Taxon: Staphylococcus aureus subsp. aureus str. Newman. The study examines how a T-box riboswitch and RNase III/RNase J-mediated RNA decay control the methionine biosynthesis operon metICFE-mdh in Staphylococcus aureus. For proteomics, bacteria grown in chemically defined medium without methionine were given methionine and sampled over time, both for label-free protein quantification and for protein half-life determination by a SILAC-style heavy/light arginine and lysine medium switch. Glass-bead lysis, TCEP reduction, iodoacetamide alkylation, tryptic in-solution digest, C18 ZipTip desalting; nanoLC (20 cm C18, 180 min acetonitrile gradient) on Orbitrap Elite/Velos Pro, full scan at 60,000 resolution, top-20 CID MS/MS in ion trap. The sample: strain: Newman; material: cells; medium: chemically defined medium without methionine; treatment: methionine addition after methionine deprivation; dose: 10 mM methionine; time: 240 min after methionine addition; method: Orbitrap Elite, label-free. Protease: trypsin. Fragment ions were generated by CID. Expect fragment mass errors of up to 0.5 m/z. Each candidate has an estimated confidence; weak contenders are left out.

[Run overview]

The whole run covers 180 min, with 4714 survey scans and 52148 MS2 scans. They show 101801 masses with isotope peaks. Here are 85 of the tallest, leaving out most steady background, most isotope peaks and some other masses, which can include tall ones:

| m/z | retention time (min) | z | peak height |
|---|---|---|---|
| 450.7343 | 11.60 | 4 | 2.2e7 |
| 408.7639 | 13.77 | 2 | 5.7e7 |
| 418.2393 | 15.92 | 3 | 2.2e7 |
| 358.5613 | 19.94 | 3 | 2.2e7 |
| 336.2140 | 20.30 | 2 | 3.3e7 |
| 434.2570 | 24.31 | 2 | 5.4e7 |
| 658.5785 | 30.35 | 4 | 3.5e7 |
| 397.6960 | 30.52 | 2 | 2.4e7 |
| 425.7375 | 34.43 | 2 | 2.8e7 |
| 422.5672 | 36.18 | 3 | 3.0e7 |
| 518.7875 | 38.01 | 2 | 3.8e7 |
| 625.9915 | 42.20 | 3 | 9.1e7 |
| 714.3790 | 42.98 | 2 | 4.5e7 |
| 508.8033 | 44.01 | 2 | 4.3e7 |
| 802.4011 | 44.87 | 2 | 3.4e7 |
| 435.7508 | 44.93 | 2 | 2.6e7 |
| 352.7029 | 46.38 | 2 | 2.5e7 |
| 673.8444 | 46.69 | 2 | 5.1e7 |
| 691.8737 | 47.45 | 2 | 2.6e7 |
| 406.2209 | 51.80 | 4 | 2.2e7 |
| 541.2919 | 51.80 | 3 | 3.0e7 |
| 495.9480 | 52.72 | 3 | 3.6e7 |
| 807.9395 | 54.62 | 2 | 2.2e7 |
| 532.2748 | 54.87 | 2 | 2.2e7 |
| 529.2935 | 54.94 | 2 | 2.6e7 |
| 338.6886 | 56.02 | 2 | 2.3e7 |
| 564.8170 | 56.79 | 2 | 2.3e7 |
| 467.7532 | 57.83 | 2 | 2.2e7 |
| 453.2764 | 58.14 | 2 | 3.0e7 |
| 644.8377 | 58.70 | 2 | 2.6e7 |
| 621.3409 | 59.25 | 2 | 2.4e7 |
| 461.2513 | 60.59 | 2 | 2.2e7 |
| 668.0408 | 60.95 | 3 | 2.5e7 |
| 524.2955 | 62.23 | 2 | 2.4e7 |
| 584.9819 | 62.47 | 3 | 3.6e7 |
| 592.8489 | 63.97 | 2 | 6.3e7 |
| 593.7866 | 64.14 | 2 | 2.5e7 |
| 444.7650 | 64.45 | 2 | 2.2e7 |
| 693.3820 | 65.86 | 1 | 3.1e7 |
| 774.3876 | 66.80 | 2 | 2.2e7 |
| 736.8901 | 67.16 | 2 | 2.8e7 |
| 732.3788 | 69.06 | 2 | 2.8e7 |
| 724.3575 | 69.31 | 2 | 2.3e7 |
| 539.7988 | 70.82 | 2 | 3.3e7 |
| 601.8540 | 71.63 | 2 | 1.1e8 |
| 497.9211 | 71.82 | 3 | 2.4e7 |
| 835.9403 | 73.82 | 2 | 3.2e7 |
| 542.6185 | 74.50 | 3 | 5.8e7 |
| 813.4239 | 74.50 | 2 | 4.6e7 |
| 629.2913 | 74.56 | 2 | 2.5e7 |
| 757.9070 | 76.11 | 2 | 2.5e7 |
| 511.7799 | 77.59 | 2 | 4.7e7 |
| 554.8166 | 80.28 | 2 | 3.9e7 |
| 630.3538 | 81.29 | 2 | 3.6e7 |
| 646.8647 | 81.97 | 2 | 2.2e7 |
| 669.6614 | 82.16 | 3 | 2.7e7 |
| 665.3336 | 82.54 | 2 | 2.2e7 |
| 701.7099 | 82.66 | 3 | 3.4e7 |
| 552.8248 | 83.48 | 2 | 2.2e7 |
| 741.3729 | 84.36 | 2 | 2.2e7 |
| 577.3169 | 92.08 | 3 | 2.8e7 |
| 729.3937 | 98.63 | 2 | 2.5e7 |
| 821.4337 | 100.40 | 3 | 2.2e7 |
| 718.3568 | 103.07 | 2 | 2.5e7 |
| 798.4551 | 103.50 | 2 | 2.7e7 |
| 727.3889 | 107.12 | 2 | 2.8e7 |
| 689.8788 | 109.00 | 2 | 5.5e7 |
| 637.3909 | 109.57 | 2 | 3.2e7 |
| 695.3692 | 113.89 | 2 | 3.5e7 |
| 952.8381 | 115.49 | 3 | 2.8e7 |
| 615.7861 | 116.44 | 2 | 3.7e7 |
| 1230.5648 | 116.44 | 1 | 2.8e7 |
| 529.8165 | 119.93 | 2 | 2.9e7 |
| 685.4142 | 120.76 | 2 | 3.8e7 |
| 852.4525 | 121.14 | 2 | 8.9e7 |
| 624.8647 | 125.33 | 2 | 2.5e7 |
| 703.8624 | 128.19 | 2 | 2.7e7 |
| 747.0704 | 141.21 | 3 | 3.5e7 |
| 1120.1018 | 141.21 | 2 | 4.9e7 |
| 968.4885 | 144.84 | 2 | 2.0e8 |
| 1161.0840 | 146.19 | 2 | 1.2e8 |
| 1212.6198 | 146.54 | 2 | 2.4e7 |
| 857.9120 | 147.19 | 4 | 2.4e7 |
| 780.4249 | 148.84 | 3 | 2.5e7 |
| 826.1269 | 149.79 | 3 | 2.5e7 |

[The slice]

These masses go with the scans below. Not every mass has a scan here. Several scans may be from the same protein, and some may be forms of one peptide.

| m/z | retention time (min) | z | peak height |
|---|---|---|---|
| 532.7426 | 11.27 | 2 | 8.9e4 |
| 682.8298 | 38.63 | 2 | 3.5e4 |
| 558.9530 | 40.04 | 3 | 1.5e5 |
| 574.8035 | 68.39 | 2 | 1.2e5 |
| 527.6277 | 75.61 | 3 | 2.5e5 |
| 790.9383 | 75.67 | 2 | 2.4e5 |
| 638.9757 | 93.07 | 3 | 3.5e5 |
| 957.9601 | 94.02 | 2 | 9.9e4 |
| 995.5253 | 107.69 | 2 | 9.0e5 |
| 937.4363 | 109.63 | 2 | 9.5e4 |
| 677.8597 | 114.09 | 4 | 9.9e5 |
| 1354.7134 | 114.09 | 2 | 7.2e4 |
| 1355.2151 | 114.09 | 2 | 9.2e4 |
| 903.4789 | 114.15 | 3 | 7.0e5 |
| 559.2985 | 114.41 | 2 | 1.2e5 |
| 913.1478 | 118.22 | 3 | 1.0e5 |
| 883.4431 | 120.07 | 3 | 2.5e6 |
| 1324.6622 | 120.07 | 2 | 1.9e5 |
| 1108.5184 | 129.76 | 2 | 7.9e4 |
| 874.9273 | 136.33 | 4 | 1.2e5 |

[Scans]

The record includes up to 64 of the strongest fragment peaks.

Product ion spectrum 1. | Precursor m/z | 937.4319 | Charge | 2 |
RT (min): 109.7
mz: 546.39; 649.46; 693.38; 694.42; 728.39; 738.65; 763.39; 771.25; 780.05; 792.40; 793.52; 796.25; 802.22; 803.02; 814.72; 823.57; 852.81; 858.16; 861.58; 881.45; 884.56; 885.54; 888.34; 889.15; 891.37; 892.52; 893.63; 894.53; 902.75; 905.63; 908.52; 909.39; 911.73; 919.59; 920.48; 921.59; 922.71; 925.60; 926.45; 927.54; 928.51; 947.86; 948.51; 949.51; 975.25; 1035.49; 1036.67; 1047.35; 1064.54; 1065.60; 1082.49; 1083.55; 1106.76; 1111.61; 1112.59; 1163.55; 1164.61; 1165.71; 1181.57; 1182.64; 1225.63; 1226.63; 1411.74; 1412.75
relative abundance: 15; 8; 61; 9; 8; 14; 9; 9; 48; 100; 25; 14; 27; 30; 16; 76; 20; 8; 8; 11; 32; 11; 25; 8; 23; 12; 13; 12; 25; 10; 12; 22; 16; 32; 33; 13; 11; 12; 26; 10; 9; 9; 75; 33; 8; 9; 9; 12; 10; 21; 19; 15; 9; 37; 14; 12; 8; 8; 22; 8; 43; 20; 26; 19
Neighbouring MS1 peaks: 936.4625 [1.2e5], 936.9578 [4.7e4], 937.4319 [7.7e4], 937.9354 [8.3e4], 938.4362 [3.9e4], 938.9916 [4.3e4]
Peptide matches:
  DLSFGENYGVVM[Oxidation]EELR	very strong
From: Thiol peroxidase (tpx, A0A0H3K8R4)
Matched peaks:
* 546.39 = y4
* 649.46 = b6
* 693.38 = y5
* 694.42 = y5 iso1
* 763.39 = b7
* 780.05 = y13++
* 792.40 = y6
* 793.52 = y6 iso1
* 823.57 = y14++
* 891.37 = y7
* 892.52 = y7 iso1
* 909.39 = b8-NH3
* 926.45 = b8
* 927.54 = b8 iso1
* 948.51 = y8
* 949.51 = y8 iso1
* 1064.54 = b10-H2O
* 1082.49 = b10
* 1083.55 = b10 iso1
* 1111.61 = y9
* 1112.59 = y9 iso1
* 1163.55 = b11-H2O
* 1181.57 = b11
* 1182.64 = b11 iso1
* 1225.63 = y10
* 1226.63 = y10 iso1
* 1411.74 = y12
* 1412.75 = y12 iso1

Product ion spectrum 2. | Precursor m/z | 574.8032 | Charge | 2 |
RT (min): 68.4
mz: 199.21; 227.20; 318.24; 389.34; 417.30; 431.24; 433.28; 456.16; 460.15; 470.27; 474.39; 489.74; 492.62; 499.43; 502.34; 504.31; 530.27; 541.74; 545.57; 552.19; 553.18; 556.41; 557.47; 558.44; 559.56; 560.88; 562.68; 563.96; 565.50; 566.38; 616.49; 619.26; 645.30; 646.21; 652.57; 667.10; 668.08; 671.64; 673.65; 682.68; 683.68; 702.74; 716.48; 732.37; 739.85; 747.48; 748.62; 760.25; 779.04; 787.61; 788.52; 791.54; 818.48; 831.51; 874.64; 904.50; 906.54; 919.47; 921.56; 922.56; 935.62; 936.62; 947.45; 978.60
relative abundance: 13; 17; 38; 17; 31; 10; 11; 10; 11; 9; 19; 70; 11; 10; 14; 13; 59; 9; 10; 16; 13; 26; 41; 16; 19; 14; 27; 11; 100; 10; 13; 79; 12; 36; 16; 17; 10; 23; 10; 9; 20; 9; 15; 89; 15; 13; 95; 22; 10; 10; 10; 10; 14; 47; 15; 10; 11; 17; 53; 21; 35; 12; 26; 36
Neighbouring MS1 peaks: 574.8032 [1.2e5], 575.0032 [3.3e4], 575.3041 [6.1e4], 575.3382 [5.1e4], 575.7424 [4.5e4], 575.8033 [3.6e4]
Peptide matches:
  AVFVLDAD[Carbamidomethyl]NK	weak
  AVFVLDADNK[Carbamidomethyl]	very weak
The fragments leave the site open.
From: Thiol peroxidase (tpx, A0A0H3K8R4), if the peptide is right
Matched peaks (top candidate):
* 318.24 = b3
* 389.34 = a4
* 417.30 = b4
* 433.28 = y3
* 489.74 = y8++
* 504.31 = y4
* 530.27 = b5 or y9-H2O++
* 565.50 = precursor-H2O++
* 619.26 = y5
* 716.48 = b7
* 732.37 = y6
* 831.51 = y7
* 978.60 = y8

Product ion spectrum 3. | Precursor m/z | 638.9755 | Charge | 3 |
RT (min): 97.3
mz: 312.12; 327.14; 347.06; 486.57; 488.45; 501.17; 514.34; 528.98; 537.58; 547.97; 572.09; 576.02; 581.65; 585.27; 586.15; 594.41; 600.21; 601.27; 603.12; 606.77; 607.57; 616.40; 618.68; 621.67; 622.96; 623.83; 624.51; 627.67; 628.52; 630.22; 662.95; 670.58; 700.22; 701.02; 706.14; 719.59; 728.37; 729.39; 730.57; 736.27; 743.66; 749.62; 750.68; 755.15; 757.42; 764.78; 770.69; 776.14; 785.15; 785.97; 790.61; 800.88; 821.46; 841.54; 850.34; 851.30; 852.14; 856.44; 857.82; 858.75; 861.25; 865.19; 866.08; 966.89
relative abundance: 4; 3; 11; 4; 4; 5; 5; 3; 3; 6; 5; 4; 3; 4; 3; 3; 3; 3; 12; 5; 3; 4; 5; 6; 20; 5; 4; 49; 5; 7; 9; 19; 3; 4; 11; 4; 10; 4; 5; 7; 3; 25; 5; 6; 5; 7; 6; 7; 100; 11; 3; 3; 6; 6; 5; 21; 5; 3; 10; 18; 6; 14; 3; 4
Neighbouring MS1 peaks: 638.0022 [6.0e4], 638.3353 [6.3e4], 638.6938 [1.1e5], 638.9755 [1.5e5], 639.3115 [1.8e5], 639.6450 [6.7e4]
Peptide matches:
  WC[Carbamidomethyl]ASAGLDNVITLSDHR	very strong
From: Thiol peroxidase (tpx, A0A0H3K8R4)
Matched peaks:
* 312.12 = y2
* 347.06 = b2
* 514.34 = y4
* 627.67 = y5
* 628.52 = y5 iso1
* 670.58 = y12++
* 706.14 = y13++
* 728.37 = y6
* 729.39 = y6 iso1
* 749.62 = y14++
* 785.15 = y15++
* 841.54 = y7
* 861.25 = b8
* 865.19 = y16++

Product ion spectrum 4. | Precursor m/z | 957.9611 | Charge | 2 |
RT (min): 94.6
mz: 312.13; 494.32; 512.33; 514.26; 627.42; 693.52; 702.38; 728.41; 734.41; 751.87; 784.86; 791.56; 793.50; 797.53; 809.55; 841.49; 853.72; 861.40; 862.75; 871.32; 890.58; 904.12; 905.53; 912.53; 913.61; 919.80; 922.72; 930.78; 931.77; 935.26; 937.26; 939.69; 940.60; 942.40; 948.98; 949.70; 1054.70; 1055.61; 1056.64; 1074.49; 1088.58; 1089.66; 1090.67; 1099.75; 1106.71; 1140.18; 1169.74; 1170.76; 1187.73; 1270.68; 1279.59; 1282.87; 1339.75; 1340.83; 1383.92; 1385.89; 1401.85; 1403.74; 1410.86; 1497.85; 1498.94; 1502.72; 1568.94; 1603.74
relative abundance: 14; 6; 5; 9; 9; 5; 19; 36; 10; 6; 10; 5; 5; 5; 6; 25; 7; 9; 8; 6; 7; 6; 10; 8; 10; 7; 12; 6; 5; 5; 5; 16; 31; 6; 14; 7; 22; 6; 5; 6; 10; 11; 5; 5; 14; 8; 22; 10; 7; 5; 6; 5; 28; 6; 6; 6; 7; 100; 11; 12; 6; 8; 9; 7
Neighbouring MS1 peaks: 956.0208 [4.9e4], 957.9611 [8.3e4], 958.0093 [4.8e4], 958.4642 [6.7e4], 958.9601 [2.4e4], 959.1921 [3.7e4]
The same neutral mass as scan 3, in a different charge state, but 3 min earlier. Shared peaks include that scan's b8, y2, y4, y5, y6, y7 and y15++.
Peptide matches:
  WC[Carbamidomethyl]ASAGLDNVITLSDHR	very strong
From: Thiol peroxidase (tpx, A0A0H3K8R4)
Matched peaks:
* 312.13 = y2
* 514.26 = y4
* 627.42 = y5
* 728.41 = y6
* 784.86 = y15++
* 841.49 = y7
* 861.40 = b8
* 940.60 = y8
* 948.98 = precursor-H2O++
* 1054.70 = y9
* 1055.61 = y9 iso1
* 1074.49 = b10
* 1169.74 = y10
* 1170.76 = y10 iso1
* 1187.73 = b11
* 1270.68 = b12-H2O
* 1282.87 = y11
* 1339.75 = y12
* 1340.83 = y12 iso1
* 1401.85 = b13
* 1410.86 = y13
* 1497.85 = y14
* 1498.94 = y14 iso1
* 1568.94 = y15
* 1603.74 = b15

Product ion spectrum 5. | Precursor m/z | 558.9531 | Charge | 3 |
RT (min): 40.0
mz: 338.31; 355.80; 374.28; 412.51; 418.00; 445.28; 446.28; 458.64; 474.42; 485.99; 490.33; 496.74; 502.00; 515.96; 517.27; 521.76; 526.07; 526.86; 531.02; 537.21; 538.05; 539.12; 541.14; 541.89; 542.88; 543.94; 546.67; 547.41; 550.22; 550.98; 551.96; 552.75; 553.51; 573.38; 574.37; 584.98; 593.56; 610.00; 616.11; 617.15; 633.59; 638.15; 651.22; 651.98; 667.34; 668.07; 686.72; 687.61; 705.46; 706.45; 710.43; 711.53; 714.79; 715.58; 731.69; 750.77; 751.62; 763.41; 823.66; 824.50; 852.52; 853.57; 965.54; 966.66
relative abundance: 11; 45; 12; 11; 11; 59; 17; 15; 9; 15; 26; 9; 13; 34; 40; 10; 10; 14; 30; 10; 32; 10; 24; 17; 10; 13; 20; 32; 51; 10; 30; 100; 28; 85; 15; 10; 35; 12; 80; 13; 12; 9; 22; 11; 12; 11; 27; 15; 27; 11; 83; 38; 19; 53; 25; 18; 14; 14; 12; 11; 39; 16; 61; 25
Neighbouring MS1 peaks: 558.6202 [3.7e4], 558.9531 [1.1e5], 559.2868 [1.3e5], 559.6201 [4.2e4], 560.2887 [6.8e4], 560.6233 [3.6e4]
Peptide matches:
  FRADSQFLHQAAQR	very strong
From: NADH-dependent dehydrogenase (NWMN_0155, A0A0H3K6D9)
Matched peaks:
* 355.80 = y6++
* 374.28 = y3
* 412.51 = y7++
* 445.28 = y4
* 446.28 = y4 iso1
* 474.42 = b8-H2O++
* 485.99 = y8++
* 490.33 = b4
* 550.22 = y9++
* 551.96 = b9++
* 573.38 = y5
* 574.37 = y5 iso1
* 593.56 = y10++
* 616.11 = b10++
* 705.46 = b6
* 706.45 = b6 iso1
* 710.43 = y6
* 711.53 = y6 iso1
* 852.52 = b7
* 853.57 = b7 iso1
* 965.54 = b8
* 966.66 = b8 iso1

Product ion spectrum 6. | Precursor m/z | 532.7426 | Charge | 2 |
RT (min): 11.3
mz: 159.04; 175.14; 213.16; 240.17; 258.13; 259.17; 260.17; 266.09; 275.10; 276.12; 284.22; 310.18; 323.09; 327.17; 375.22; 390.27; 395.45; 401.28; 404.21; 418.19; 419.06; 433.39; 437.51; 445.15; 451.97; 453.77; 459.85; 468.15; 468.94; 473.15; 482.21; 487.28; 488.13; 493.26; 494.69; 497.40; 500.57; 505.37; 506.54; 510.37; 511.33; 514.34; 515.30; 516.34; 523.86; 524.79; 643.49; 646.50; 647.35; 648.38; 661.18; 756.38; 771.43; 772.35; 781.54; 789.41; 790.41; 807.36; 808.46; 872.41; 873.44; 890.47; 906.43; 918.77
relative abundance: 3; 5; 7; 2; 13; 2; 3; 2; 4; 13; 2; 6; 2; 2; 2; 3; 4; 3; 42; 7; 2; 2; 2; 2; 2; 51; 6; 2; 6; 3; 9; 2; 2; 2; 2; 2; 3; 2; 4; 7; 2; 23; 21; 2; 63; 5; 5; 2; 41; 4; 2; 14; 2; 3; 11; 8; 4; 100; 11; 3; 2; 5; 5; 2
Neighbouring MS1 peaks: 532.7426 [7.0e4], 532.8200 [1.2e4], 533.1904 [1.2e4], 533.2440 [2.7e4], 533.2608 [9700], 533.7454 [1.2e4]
Peptide matches:
  TGVC[Carbamidomethyl]DQQTR	very strong
From: Thiol peroxidase (tpx, A0A0H3K8R4)
Matched peaks:
* 159.04 = b2
* 175.14 = y1
* 258.13 = b3
* 276.12 = y2
* 390.27 = a4
* 404.21 = y3
* 418.19 = b4
* 419.06 = b4 iso1
* 453.77 = y7++
* 482.21 = y8++
* 514.34 = y4-H2O
* 523.86 = precursor-H2O++
* 647.35 = y5
* 648.38 = y5 iso1
* 661.18 = b6
* 772.35 = b7-NH3
* 789.41 = b7
* 807.36 = y6
* 808.46 = y6 iso1
* 872.41 = b8-H2O
* 890.47 = b8
* 906.43 = y7

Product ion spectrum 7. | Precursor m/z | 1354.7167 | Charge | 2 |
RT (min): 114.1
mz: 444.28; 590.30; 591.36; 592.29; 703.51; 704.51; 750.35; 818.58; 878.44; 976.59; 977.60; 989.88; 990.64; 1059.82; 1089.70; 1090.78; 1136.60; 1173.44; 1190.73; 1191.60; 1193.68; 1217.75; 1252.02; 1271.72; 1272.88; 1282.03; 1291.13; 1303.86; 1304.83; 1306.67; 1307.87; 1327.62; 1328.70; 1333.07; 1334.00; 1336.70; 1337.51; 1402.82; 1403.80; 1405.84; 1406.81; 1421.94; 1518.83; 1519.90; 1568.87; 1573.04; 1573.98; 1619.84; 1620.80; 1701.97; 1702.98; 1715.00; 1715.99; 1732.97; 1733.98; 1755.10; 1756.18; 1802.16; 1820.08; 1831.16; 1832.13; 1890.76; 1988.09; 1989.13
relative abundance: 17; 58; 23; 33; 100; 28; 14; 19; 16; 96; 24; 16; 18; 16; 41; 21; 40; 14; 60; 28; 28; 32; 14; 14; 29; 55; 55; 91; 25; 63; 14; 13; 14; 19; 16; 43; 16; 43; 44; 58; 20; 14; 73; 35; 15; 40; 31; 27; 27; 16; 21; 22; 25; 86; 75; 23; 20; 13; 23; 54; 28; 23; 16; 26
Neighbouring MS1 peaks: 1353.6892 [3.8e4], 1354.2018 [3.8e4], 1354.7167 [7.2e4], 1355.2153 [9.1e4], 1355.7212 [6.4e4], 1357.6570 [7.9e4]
Peptide matches:
  KFNSDASKEEGIVLTISADLPFAQK	very strong
From: Thiol peroxidase (tpx, A0A0H3K8R4)
Matched peaks:
* 590.30 = y5
* 591.36 = y5 iso1
* 592.29 = b5
* 703.51 = y6
* 704.51 = y6 iso1
* 750.35 = b7
* 818.58 = y7
* 878.44 = b8
* 976.59 = y9
* 977.60 = y9 iso1
* 990.64 = b9-NH3
* 1089.70 = y10
* 1090.78 = y10 iso1
* 1136.60 = b10
* 1190.73 = y11
* 1191.60 = y11 iso1
* 1193.68 = b11
* 1282.03 = b24++ or y24-H2O++
* 1291.13 = y24++
* 1303.86 = y12
* 1304.83 = y12 iso1
* 1306.67 = b12
* 1307.87 = b12 iso1
* 1402.82 = y13
* 1403.80 = y13 iso1
* 1405.84 = b13
* 1406.81 = b13 iso1
* 1518.83 = b14
* 1519.90 = b14 iso1
* 1573.04 = y15
* 1573.98 = y15 iso1
* 1619.84 = b15
* 1620.80 = b15 iso1
* 1701.97 = y16
* 1715.00 = b16-H2O
* 1732.97 = b16
* 1733.98 = b16 iso1
* 1820.08 = b17
* 1831.16 = y17
* 1832.13 = y17 iso1
* 1988.09 = b19-H2O
* 1989.13 = b19-NH3

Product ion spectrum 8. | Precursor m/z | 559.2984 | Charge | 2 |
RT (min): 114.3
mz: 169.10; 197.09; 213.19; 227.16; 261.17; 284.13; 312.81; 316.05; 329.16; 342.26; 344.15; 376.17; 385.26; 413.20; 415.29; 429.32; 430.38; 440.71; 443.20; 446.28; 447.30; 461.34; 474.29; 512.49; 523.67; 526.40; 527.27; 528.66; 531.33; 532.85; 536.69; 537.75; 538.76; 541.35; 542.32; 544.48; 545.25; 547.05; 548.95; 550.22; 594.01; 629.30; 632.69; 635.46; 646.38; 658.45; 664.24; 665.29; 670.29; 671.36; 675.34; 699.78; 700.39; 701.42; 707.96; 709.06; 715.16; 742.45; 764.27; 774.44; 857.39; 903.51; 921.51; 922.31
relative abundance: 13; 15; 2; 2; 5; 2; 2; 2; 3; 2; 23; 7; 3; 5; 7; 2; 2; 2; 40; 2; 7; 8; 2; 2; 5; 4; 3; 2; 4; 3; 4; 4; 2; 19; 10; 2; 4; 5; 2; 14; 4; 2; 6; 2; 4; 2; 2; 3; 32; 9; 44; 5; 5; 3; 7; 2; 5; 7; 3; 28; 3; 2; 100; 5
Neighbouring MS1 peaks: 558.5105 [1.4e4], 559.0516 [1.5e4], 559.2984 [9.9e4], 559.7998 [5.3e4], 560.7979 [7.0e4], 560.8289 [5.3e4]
Peptide matches:
  [Delta:H(2)C(2)]-AVFVLDADNK	moderate
From: Thiol peroxidase (tpx, A0A0H3K8R4), if the peptide is right
Matched peaks:
* 169.10 = a2
* 197.09 = b2
* 261.17 = y2
* 344.15 = b3
* 376.17 = y3
* 415.29 = a4
* 443.20 = b4
* 447.30 = y4
* 545.25 = y5-NH3
* 550.22 = precursor-H2O++
* 675.34 = y6
* 742.45 = b7
* 774.44 = y7
* 857.39 = b8
* 903.51 = y8-H2O
* 921.51 = y8
* 922.31 = y8 iso1

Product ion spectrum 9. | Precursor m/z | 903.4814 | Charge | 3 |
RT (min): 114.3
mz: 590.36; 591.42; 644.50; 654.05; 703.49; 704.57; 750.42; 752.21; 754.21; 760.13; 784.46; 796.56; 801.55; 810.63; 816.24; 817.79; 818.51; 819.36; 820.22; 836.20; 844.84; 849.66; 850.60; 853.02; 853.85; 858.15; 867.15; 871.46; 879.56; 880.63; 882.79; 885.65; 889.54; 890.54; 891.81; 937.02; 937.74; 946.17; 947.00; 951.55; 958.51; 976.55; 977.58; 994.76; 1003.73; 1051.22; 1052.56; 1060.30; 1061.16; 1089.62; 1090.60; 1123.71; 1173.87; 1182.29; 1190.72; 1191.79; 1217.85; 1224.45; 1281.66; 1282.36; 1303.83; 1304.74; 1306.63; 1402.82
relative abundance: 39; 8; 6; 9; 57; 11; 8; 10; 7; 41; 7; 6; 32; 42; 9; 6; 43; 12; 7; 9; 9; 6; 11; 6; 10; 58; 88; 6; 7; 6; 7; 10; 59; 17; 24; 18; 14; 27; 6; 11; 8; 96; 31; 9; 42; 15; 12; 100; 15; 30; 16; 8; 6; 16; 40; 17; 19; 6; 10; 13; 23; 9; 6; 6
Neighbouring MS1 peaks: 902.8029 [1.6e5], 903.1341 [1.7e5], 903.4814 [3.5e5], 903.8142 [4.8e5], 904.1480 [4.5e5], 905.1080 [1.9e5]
Same neutral mass as scan 7, in a different charge state and at about the same time. The peaks in common include that scan's y5, y6, y7, y9, y10, y11, y12 and y13.
Peptide matches:
  KFNSDASKEEGIVLTISADLPFAQK	strong
From: Thiol peroxidase (tpx, A0A0H3K8R4)
Matched peaks:
* 590.36 = y5
* 591.42 = y5 iso1
* 654.05 = b12++ or y18+++
* 703.49 = y6
* 704.57 = y6 iso1
* 750.42 = b7
* 760.13 = b14++
* 801.55 = b15-H2O++ or y7-NH3
* 810.63 = b15++
* 818.51 = y7
* 819.36 = y7 iso1
* 858.15 = b16-H2O++
* 867.15 = b16++
* 871.46 = y8-H2O
* 889.54 = y8
* 890.54 = y8 iso1
* 937.02 = b18-H2O++
* 946.17 = b18++
* 958.51 = y9-H2O
* 976.55 = y9
* 977.58 = y9 iso1
* 994.76 = b19-H2O++
* 1003.73 = b19++
* 1051.22 = b20-H2O++
* 1060.30 = b20++
* 1089.62 = y10
* 1090.60 = y10 iso1
* 1182.29 = b22++
* 1190.72 = y11
* 1191.79 = y11 iso1
* 1217.85 = b23++
* 1281.66 = b24++ or y24-H2O++
* 1303.83 = y12
* 1304.74 = y12 iso1
* 1306.63 = b12
* 1402.82 = y13

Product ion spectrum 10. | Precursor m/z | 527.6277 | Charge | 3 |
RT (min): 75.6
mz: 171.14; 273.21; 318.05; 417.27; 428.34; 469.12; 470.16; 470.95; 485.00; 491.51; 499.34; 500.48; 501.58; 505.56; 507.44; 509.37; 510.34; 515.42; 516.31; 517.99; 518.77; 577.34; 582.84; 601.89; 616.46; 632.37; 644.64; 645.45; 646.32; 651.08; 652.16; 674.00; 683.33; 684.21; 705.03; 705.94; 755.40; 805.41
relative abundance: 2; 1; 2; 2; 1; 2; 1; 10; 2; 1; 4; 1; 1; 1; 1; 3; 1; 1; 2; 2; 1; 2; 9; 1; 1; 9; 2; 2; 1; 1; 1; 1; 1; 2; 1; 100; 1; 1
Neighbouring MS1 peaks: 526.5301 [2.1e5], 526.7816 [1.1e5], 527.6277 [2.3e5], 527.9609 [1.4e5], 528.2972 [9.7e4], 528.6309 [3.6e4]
Peptide matches:
  AVFVLDADNKVVYK	strong
From: Thiol peroxidase (tpx, A0A0H3K8R4)
Matched peaks:
* 171.14 = b2
* 470.95 = y12+++
* 582.84 = y10++
* 632.37 = y11++
* 705.94 = y12++

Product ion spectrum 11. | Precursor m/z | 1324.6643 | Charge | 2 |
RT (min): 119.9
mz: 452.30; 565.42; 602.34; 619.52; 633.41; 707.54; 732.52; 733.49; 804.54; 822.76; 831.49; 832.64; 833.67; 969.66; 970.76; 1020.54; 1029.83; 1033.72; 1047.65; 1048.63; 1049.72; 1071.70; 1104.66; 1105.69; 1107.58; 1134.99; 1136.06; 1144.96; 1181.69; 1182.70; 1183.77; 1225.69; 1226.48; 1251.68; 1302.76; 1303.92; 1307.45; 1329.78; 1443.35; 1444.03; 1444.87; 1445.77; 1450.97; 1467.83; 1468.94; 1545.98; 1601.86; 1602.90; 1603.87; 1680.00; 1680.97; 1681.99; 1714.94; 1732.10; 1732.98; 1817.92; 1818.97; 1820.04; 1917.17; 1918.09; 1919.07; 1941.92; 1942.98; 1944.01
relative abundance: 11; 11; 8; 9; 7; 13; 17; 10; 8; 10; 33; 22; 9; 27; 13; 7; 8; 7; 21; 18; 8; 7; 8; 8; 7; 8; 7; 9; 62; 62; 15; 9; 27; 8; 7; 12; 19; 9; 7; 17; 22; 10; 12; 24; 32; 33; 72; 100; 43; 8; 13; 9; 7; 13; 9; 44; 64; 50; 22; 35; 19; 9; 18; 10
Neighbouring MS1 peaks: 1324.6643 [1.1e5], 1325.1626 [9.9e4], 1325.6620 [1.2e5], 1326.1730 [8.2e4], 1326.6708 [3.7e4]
Peptide matches:
  VVYKEIVSEGTDFPDFDAALAAYK	very strong
From: Thiol peroxidase (tpx, A0A0H3K8R4)
Matched peaks:
* 452.30 = y4
* 565.42 = y5
* 602.34 = b5-NH3
* 619.52 = b5
* 707.54 = y7
* 732.52 = b6
* 733.49 = b6 iso1
* 804.54 = y8-H2O
* 831.49 = b7
* 832.64 = b7 iso1
* 969.66 = y9
* 970.76 = y9 iso1
* 1029.83 = b9-H2O
* 1033.72 = b19-H2O++
* 1047.65 = b9
* 1104.66 = b10
* 1181.69 = y11
* 1225.69 = y22++
* 1251.68 = b23++
* 1302.76 = b12-H2O
* 1467.83 = b13
* 1601.86 = y15
* 1680.00 = b15
* 1817.92 = y17
* 1917.17 = y18
* 1941.92 = b17

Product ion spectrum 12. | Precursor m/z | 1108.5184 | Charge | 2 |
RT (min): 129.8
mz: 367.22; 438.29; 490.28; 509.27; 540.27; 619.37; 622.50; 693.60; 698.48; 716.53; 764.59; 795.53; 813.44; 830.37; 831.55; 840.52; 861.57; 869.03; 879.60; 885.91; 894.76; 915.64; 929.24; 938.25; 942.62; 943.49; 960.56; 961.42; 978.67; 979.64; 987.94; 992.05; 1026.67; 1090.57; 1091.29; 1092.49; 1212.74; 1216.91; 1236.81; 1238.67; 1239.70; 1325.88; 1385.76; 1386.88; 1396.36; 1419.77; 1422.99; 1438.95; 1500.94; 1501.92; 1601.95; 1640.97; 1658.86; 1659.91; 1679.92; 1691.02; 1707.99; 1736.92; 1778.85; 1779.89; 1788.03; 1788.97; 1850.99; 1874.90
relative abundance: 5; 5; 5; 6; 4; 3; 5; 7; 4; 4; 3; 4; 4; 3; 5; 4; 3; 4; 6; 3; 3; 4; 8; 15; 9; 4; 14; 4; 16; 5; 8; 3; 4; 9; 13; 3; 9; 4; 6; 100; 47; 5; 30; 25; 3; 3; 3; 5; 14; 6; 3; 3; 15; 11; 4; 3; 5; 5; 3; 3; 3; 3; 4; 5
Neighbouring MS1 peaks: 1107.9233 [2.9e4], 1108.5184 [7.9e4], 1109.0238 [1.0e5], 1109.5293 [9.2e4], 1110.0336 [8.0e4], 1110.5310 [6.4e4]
Peptide matches: no peptide assigned

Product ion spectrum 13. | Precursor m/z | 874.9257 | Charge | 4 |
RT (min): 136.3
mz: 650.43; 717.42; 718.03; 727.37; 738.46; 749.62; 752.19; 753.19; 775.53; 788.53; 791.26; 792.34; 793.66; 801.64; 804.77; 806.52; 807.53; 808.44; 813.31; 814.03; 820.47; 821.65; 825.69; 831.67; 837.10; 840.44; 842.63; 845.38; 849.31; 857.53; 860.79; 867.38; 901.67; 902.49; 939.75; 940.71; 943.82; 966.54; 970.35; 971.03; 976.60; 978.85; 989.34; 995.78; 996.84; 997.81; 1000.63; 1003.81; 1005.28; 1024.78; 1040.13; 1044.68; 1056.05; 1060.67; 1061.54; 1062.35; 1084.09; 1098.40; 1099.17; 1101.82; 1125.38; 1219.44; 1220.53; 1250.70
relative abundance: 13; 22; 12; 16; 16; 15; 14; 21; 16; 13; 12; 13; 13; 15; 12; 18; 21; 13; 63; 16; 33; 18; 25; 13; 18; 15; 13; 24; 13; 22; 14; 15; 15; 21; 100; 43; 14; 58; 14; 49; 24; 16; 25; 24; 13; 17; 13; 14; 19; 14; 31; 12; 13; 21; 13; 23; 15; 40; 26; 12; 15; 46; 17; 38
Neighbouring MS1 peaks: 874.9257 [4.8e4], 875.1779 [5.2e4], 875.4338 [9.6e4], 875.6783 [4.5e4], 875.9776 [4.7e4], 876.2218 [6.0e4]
Peptide matches:
  GQQINEGDFAPDFTVLDNDLNQVTLADYAGKK	strong
From: Thiol peroxidase (tpx, A0A0H3K8R4)
Matched peaks:
* 727.37 = b7
* 813.31 = y22+++
* 939.75 = y17++
* 966.54 = y9
* 989.34 = b9 or y18++
* 1219.44 = y22++

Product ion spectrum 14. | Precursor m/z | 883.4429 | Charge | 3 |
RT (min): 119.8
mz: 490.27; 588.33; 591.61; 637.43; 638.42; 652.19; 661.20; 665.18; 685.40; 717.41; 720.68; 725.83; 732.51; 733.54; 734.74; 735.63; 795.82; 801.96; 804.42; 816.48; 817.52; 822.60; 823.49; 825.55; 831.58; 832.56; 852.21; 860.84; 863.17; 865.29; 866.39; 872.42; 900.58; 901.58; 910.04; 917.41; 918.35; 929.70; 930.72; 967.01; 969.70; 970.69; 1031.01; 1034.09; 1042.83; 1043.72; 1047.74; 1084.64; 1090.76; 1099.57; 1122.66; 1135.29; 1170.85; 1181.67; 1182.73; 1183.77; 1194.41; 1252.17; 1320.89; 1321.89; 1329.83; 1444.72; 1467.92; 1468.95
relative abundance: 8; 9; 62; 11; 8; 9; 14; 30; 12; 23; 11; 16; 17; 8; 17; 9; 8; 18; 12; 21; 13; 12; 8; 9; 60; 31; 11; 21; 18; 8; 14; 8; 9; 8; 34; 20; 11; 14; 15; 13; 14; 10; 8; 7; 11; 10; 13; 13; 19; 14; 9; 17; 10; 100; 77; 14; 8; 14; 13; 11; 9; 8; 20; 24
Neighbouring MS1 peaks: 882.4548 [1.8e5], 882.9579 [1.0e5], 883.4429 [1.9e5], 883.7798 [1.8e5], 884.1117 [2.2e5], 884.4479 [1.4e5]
The same neutral mass as scan 11, in a different charge state and at about the same time. Recurring here: scan 11's b6, b7, b9, b13, y9 and y11.
Peptide matches:
  VVYKEIVSEGTDFPDFDAALAAYK	strong
From: Thiol peroxidase (tpx, A0A0H3K8R4)
Matched peaks:
* 490.27 = b4
* 591.61 = y11++
* 661.20 = b12++
* 665.18 = y12++
* 732.51 = b6
* 733.54 = b6 iso1
* 734.74 = b13++
* 804.42 = y8-H2O
* 822.60 = y8
* 823.49 = y8 iso1
* 831.58 = b7
* 832.56 = b7 iso1
* 866.39 = y16++
* 900.58 = b8-H2O or y17-H2O++
* 969.70 = y9
* 970.69 = y9 iso1
* 1042.83 = b19++
* 1047.74 = b9
* 1084.64 = y10
* 1181.67 = y11
* 1182.73 = y11 iso1
* 1320.89 = b12
* 1321.89 = b12 iso1
* 1467.92 = b13

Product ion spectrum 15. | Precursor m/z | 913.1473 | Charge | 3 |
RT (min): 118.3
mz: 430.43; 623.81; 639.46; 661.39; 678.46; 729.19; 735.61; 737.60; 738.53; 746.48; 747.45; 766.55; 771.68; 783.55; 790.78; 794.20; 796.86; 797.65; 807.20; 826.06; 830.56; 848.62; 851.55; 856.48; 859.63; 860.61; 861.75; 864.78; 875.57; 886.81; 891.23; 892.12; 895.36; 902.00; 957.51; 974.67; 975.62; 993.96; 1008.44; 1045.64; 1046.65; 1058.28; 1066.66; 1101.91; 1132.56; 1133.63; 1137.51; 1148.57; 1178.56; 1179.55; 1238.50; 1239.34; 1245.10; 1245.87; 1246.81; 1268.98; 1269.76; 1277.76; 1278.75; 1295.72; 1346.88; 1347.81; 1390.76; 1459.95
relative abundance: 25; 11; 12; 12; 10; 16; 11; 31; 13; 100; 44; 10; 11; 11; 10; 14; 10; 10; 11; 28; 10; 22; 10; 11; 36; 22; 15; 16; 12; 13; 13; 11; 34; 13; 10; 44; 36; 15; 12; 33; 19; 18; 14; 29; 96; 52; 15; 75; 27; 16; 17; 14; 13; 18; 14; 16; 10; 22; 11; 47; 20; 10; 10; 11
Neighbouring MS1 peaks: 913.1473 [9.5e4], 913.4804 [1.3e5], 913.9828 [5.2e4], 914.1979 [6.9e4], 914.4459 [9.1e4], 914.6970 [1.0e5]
Peptide matches:
  FNSDASKEEGIVLTISADLPFAQKR with an M+1 precursor	very strong
From: Thiol peroxidase (tpx, A0A0H3K8R4)
Matched peaks:
* 430.43 = y7++
* 639.46 = b12++
* 737.60 = b14-H2O++
* 746.48 = y6 or b14++
* 794.20 = b15-H2O++
* 826.06 = y23+++
* 859.63 = y7
* 860.61 = y7 iso1
* 974.67 = y8
* 1008.44 = b9
* 1045.64 = y9
* 1046.65 = y9 iso1
* 1058.28 = y19++
* 1101.91 = y20++
* 1132.56 = y10
* 1133.63 = y10 iso1
* 1137.51 = y21++
* 1178.56 = b11
* 1179.55 = b11 iso1
* 1238.50 = y23++
* 1245.87 = y11
* 1246.81 = y11 iso1
* 1277.76 = b12
* 1278.75 = b12 iso1
* 1346.88 = y12
* 1347.81 = y12 iso1
* 1390.76 = b13
* 1459.95 = y13

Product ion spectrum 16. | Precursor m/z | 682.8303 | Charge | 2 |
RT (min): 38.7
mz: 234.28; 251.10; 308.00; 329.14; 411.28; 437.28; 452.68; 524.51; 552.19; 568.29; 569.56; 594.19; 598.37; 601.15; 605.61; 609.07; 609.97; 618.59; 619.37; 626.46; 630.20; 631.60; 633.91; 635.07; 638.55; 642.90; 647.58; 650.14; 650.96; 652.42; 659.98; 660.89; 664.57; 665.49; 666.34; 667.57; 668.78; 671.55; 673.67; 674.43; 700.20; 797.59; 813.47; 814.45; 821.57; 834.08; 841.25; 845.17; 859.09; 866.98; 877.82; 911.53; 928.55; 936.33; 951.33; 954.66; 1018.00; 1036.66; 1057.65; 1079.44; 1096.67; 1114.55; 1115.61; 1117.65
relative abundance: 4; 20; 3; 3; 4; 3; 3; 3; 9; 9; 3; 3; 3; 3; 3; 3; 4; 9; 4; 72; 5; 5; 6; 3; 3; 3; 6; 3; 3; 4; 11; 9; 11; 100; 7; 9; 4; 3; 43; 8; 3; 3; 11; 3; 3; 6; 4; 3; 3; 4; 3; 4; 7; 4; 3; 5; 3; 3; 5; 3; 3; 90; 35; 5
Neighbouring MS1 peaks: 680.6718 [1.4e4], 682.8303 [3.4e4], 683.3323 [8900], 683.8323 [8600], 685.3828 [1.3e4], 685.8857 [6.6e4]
Peptide matches:
  IHGEDMGTLYTK	very strong
From: NADH-dependent dehydrogenase (NWMN_0155, A0A0H3K6D9)
Matched peaks:
* 251.10 = b2
* 411.28 = y3
* 437.28 = b4
* 552.19 = b5
* 626.46 = y11++
* 664.57 = y6-H2O
* 665.49 = b6-H2O or y6-NH3
* 673.67 = precursor-H2O++
* 813.47 = y7
* 814.45 = y7 iso1
* 911.53 = y8-NH3
* 928.55 = y8
* 954.66 = b9
* 1057.65 = y9
* 1096.67 = y10-H2O
* 1114.55 = y10
* 1115.61 = y10 iso1
* 1117.65 = b10

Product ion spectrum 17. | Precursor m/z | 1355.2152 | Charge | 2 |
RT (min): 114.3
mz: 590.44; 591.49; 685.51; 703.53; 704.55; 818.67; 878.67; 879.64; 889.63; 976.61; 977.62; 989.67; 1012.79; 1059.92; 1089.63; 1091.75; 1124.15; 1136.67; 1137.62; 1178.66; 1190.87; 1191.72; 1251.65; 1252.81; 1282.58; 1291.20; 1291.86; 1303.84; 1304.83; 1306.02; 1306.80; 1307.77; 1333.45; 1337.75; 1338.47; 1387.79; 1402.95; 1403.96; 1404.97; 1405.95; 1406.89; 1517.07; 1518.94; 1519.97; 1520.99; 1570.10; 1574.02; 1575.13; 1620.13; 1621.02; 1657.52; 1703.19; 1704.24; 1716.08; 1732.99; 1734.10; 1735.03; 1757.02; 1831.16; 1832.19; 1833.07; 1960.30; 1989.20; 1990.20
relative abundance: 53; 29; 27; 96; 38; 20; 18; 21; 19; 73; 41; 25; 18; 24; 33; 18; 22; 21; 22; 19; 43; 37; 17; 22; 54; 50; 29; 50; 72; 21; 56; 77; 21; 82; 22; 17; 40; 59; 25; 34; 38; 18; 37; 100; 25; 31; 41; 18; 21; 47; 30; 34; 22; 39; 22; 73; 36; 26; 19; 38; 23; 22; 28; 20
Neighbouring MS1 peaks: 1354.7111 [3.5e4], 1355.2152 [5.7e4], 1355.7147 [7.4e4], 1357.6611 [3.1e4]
Peptide matches:
  KFNSDASKEEGIVLTISADLPFAQK with an M+1 precursor	weak
  KFNSDASKEEGIVLTISADLPFAQ[Deamidated]K	very weak
A deamidated peptide is hard to tell from a heavier isotope of the unmodified one.
From: Thiol peroxidase (tpx, A0A0H3K8R4)
Matched peaks (top candidate):
* 590.44 = y5
* 685.51 = y6-H2O
* 703.53 = y6
* 704.55 = y6 iso1
* 818.67 = y7
* 878.67 = b8
* 889.63 = y8
* 976.61 = y9
* 977.62 = y9 iso1
* 989.67 = b9-H2O
* 1089.63 = y10
* 1136.67 = b10
* 1190.87 = y11
* 1191.72 = y11 iso1
* 1303.84 = y12
* 1306.80 = b12
* 1387.79 = b13-H2O
* 1402.95 = y13
* 1405.95 = b13
* 1518.94 = b14
* 1732.99 = b16
* 1831.16 = y17
* 1989.20 = b19-NH3
* 1990.20 = b19-NH3 iso1

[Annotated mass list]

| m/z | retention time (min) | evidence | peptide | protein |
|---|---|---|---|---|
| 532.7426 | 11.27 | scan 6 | TGVC[Carbamidomethyl]DQQTR | tpx |
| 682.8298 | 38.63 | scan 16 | IHGEDMGTLYTK | NADH-dependent dehydrogenase (A0A0H3K6D9) |
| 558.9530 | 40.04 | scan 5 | FRADSQFLHQAAQR | NADH-dependent dehydrogenase (A0A0H3K6D9) |
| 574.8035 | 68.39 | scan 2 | AVFVLDAD[Carbamidomethyl]NK (uncertain) | tpx, if the peptide is right |
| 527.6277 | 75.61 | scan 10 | AVFVLDADNKVVYK | tpx |
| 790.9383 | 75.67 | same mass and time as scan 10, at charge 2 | AVFVLDADNKVVYK | tpx |
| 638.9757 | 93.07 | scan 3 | WC[Carbamidomethyl]ASAGLDNVITLSDHR | tpx |
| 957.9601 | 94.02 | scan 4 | WC[Carbamidomethyl]ASAGLDNVITLSDHR | tpx |
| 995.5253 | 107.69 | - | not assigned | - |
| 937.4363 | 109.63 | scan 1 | DLSFGENYGVVM[Oxidation]EELR | tpx |
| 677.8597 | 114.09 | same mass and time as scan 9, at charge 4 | KFNSDASKEEGIVLTISADLPFAQK | tpx |
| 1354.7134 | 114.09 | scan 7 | KFNSDASKEEGIVLTISADLPFAQK | tpx |
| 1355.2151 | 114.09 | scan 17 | KFNSDASKEEGIVLTISADLPFAQK with an M+1 precursor (uncertain) | tpx |
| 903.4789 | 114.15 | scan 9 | KFNSDASKEEGIVLTISADLPFAQK | tpx |
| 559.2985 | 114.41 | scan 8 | [Delta:H(2)C(2)]-AVFVLDADNK (uncertain) | tpx, if the peptide is right |
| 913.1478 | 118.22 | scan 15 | FNSDASKEEGIVLTISADLPFAQKR with an M+1 precursor | tpx |
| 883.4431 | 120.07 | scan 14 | VVYKEIVSEGTDFPDFDAALAAYK | tpx |
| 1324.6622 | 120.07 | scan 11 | VVYKEIVSEGTDFPDFDAALAAYK | tpx |
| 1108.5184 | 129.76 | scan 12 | not assigned | - |
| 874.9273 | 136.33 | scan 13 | GQQINEGDFAPDFTVLDNDLNQVTLADYAGKK | tpx |

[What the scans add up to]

- Scans 1, 3, 4, 6, 7, 9, 10, 11, 13, 14, 15 and 17: 8 peptides of Thiol peroxidase (tpx, A0A0H3K8R4). These scans cover residues 15-46, 57-124 and 129-162 of its 164 residues. Scans 2 and 8 may belong here too.
- Scans 5 and 16: 2 peptides of NADH-dependent dehydrogenase (NWMN_0155, A0A0H3K6D9). These scans cover residues 130-143 and 281-292 of its 359 residues.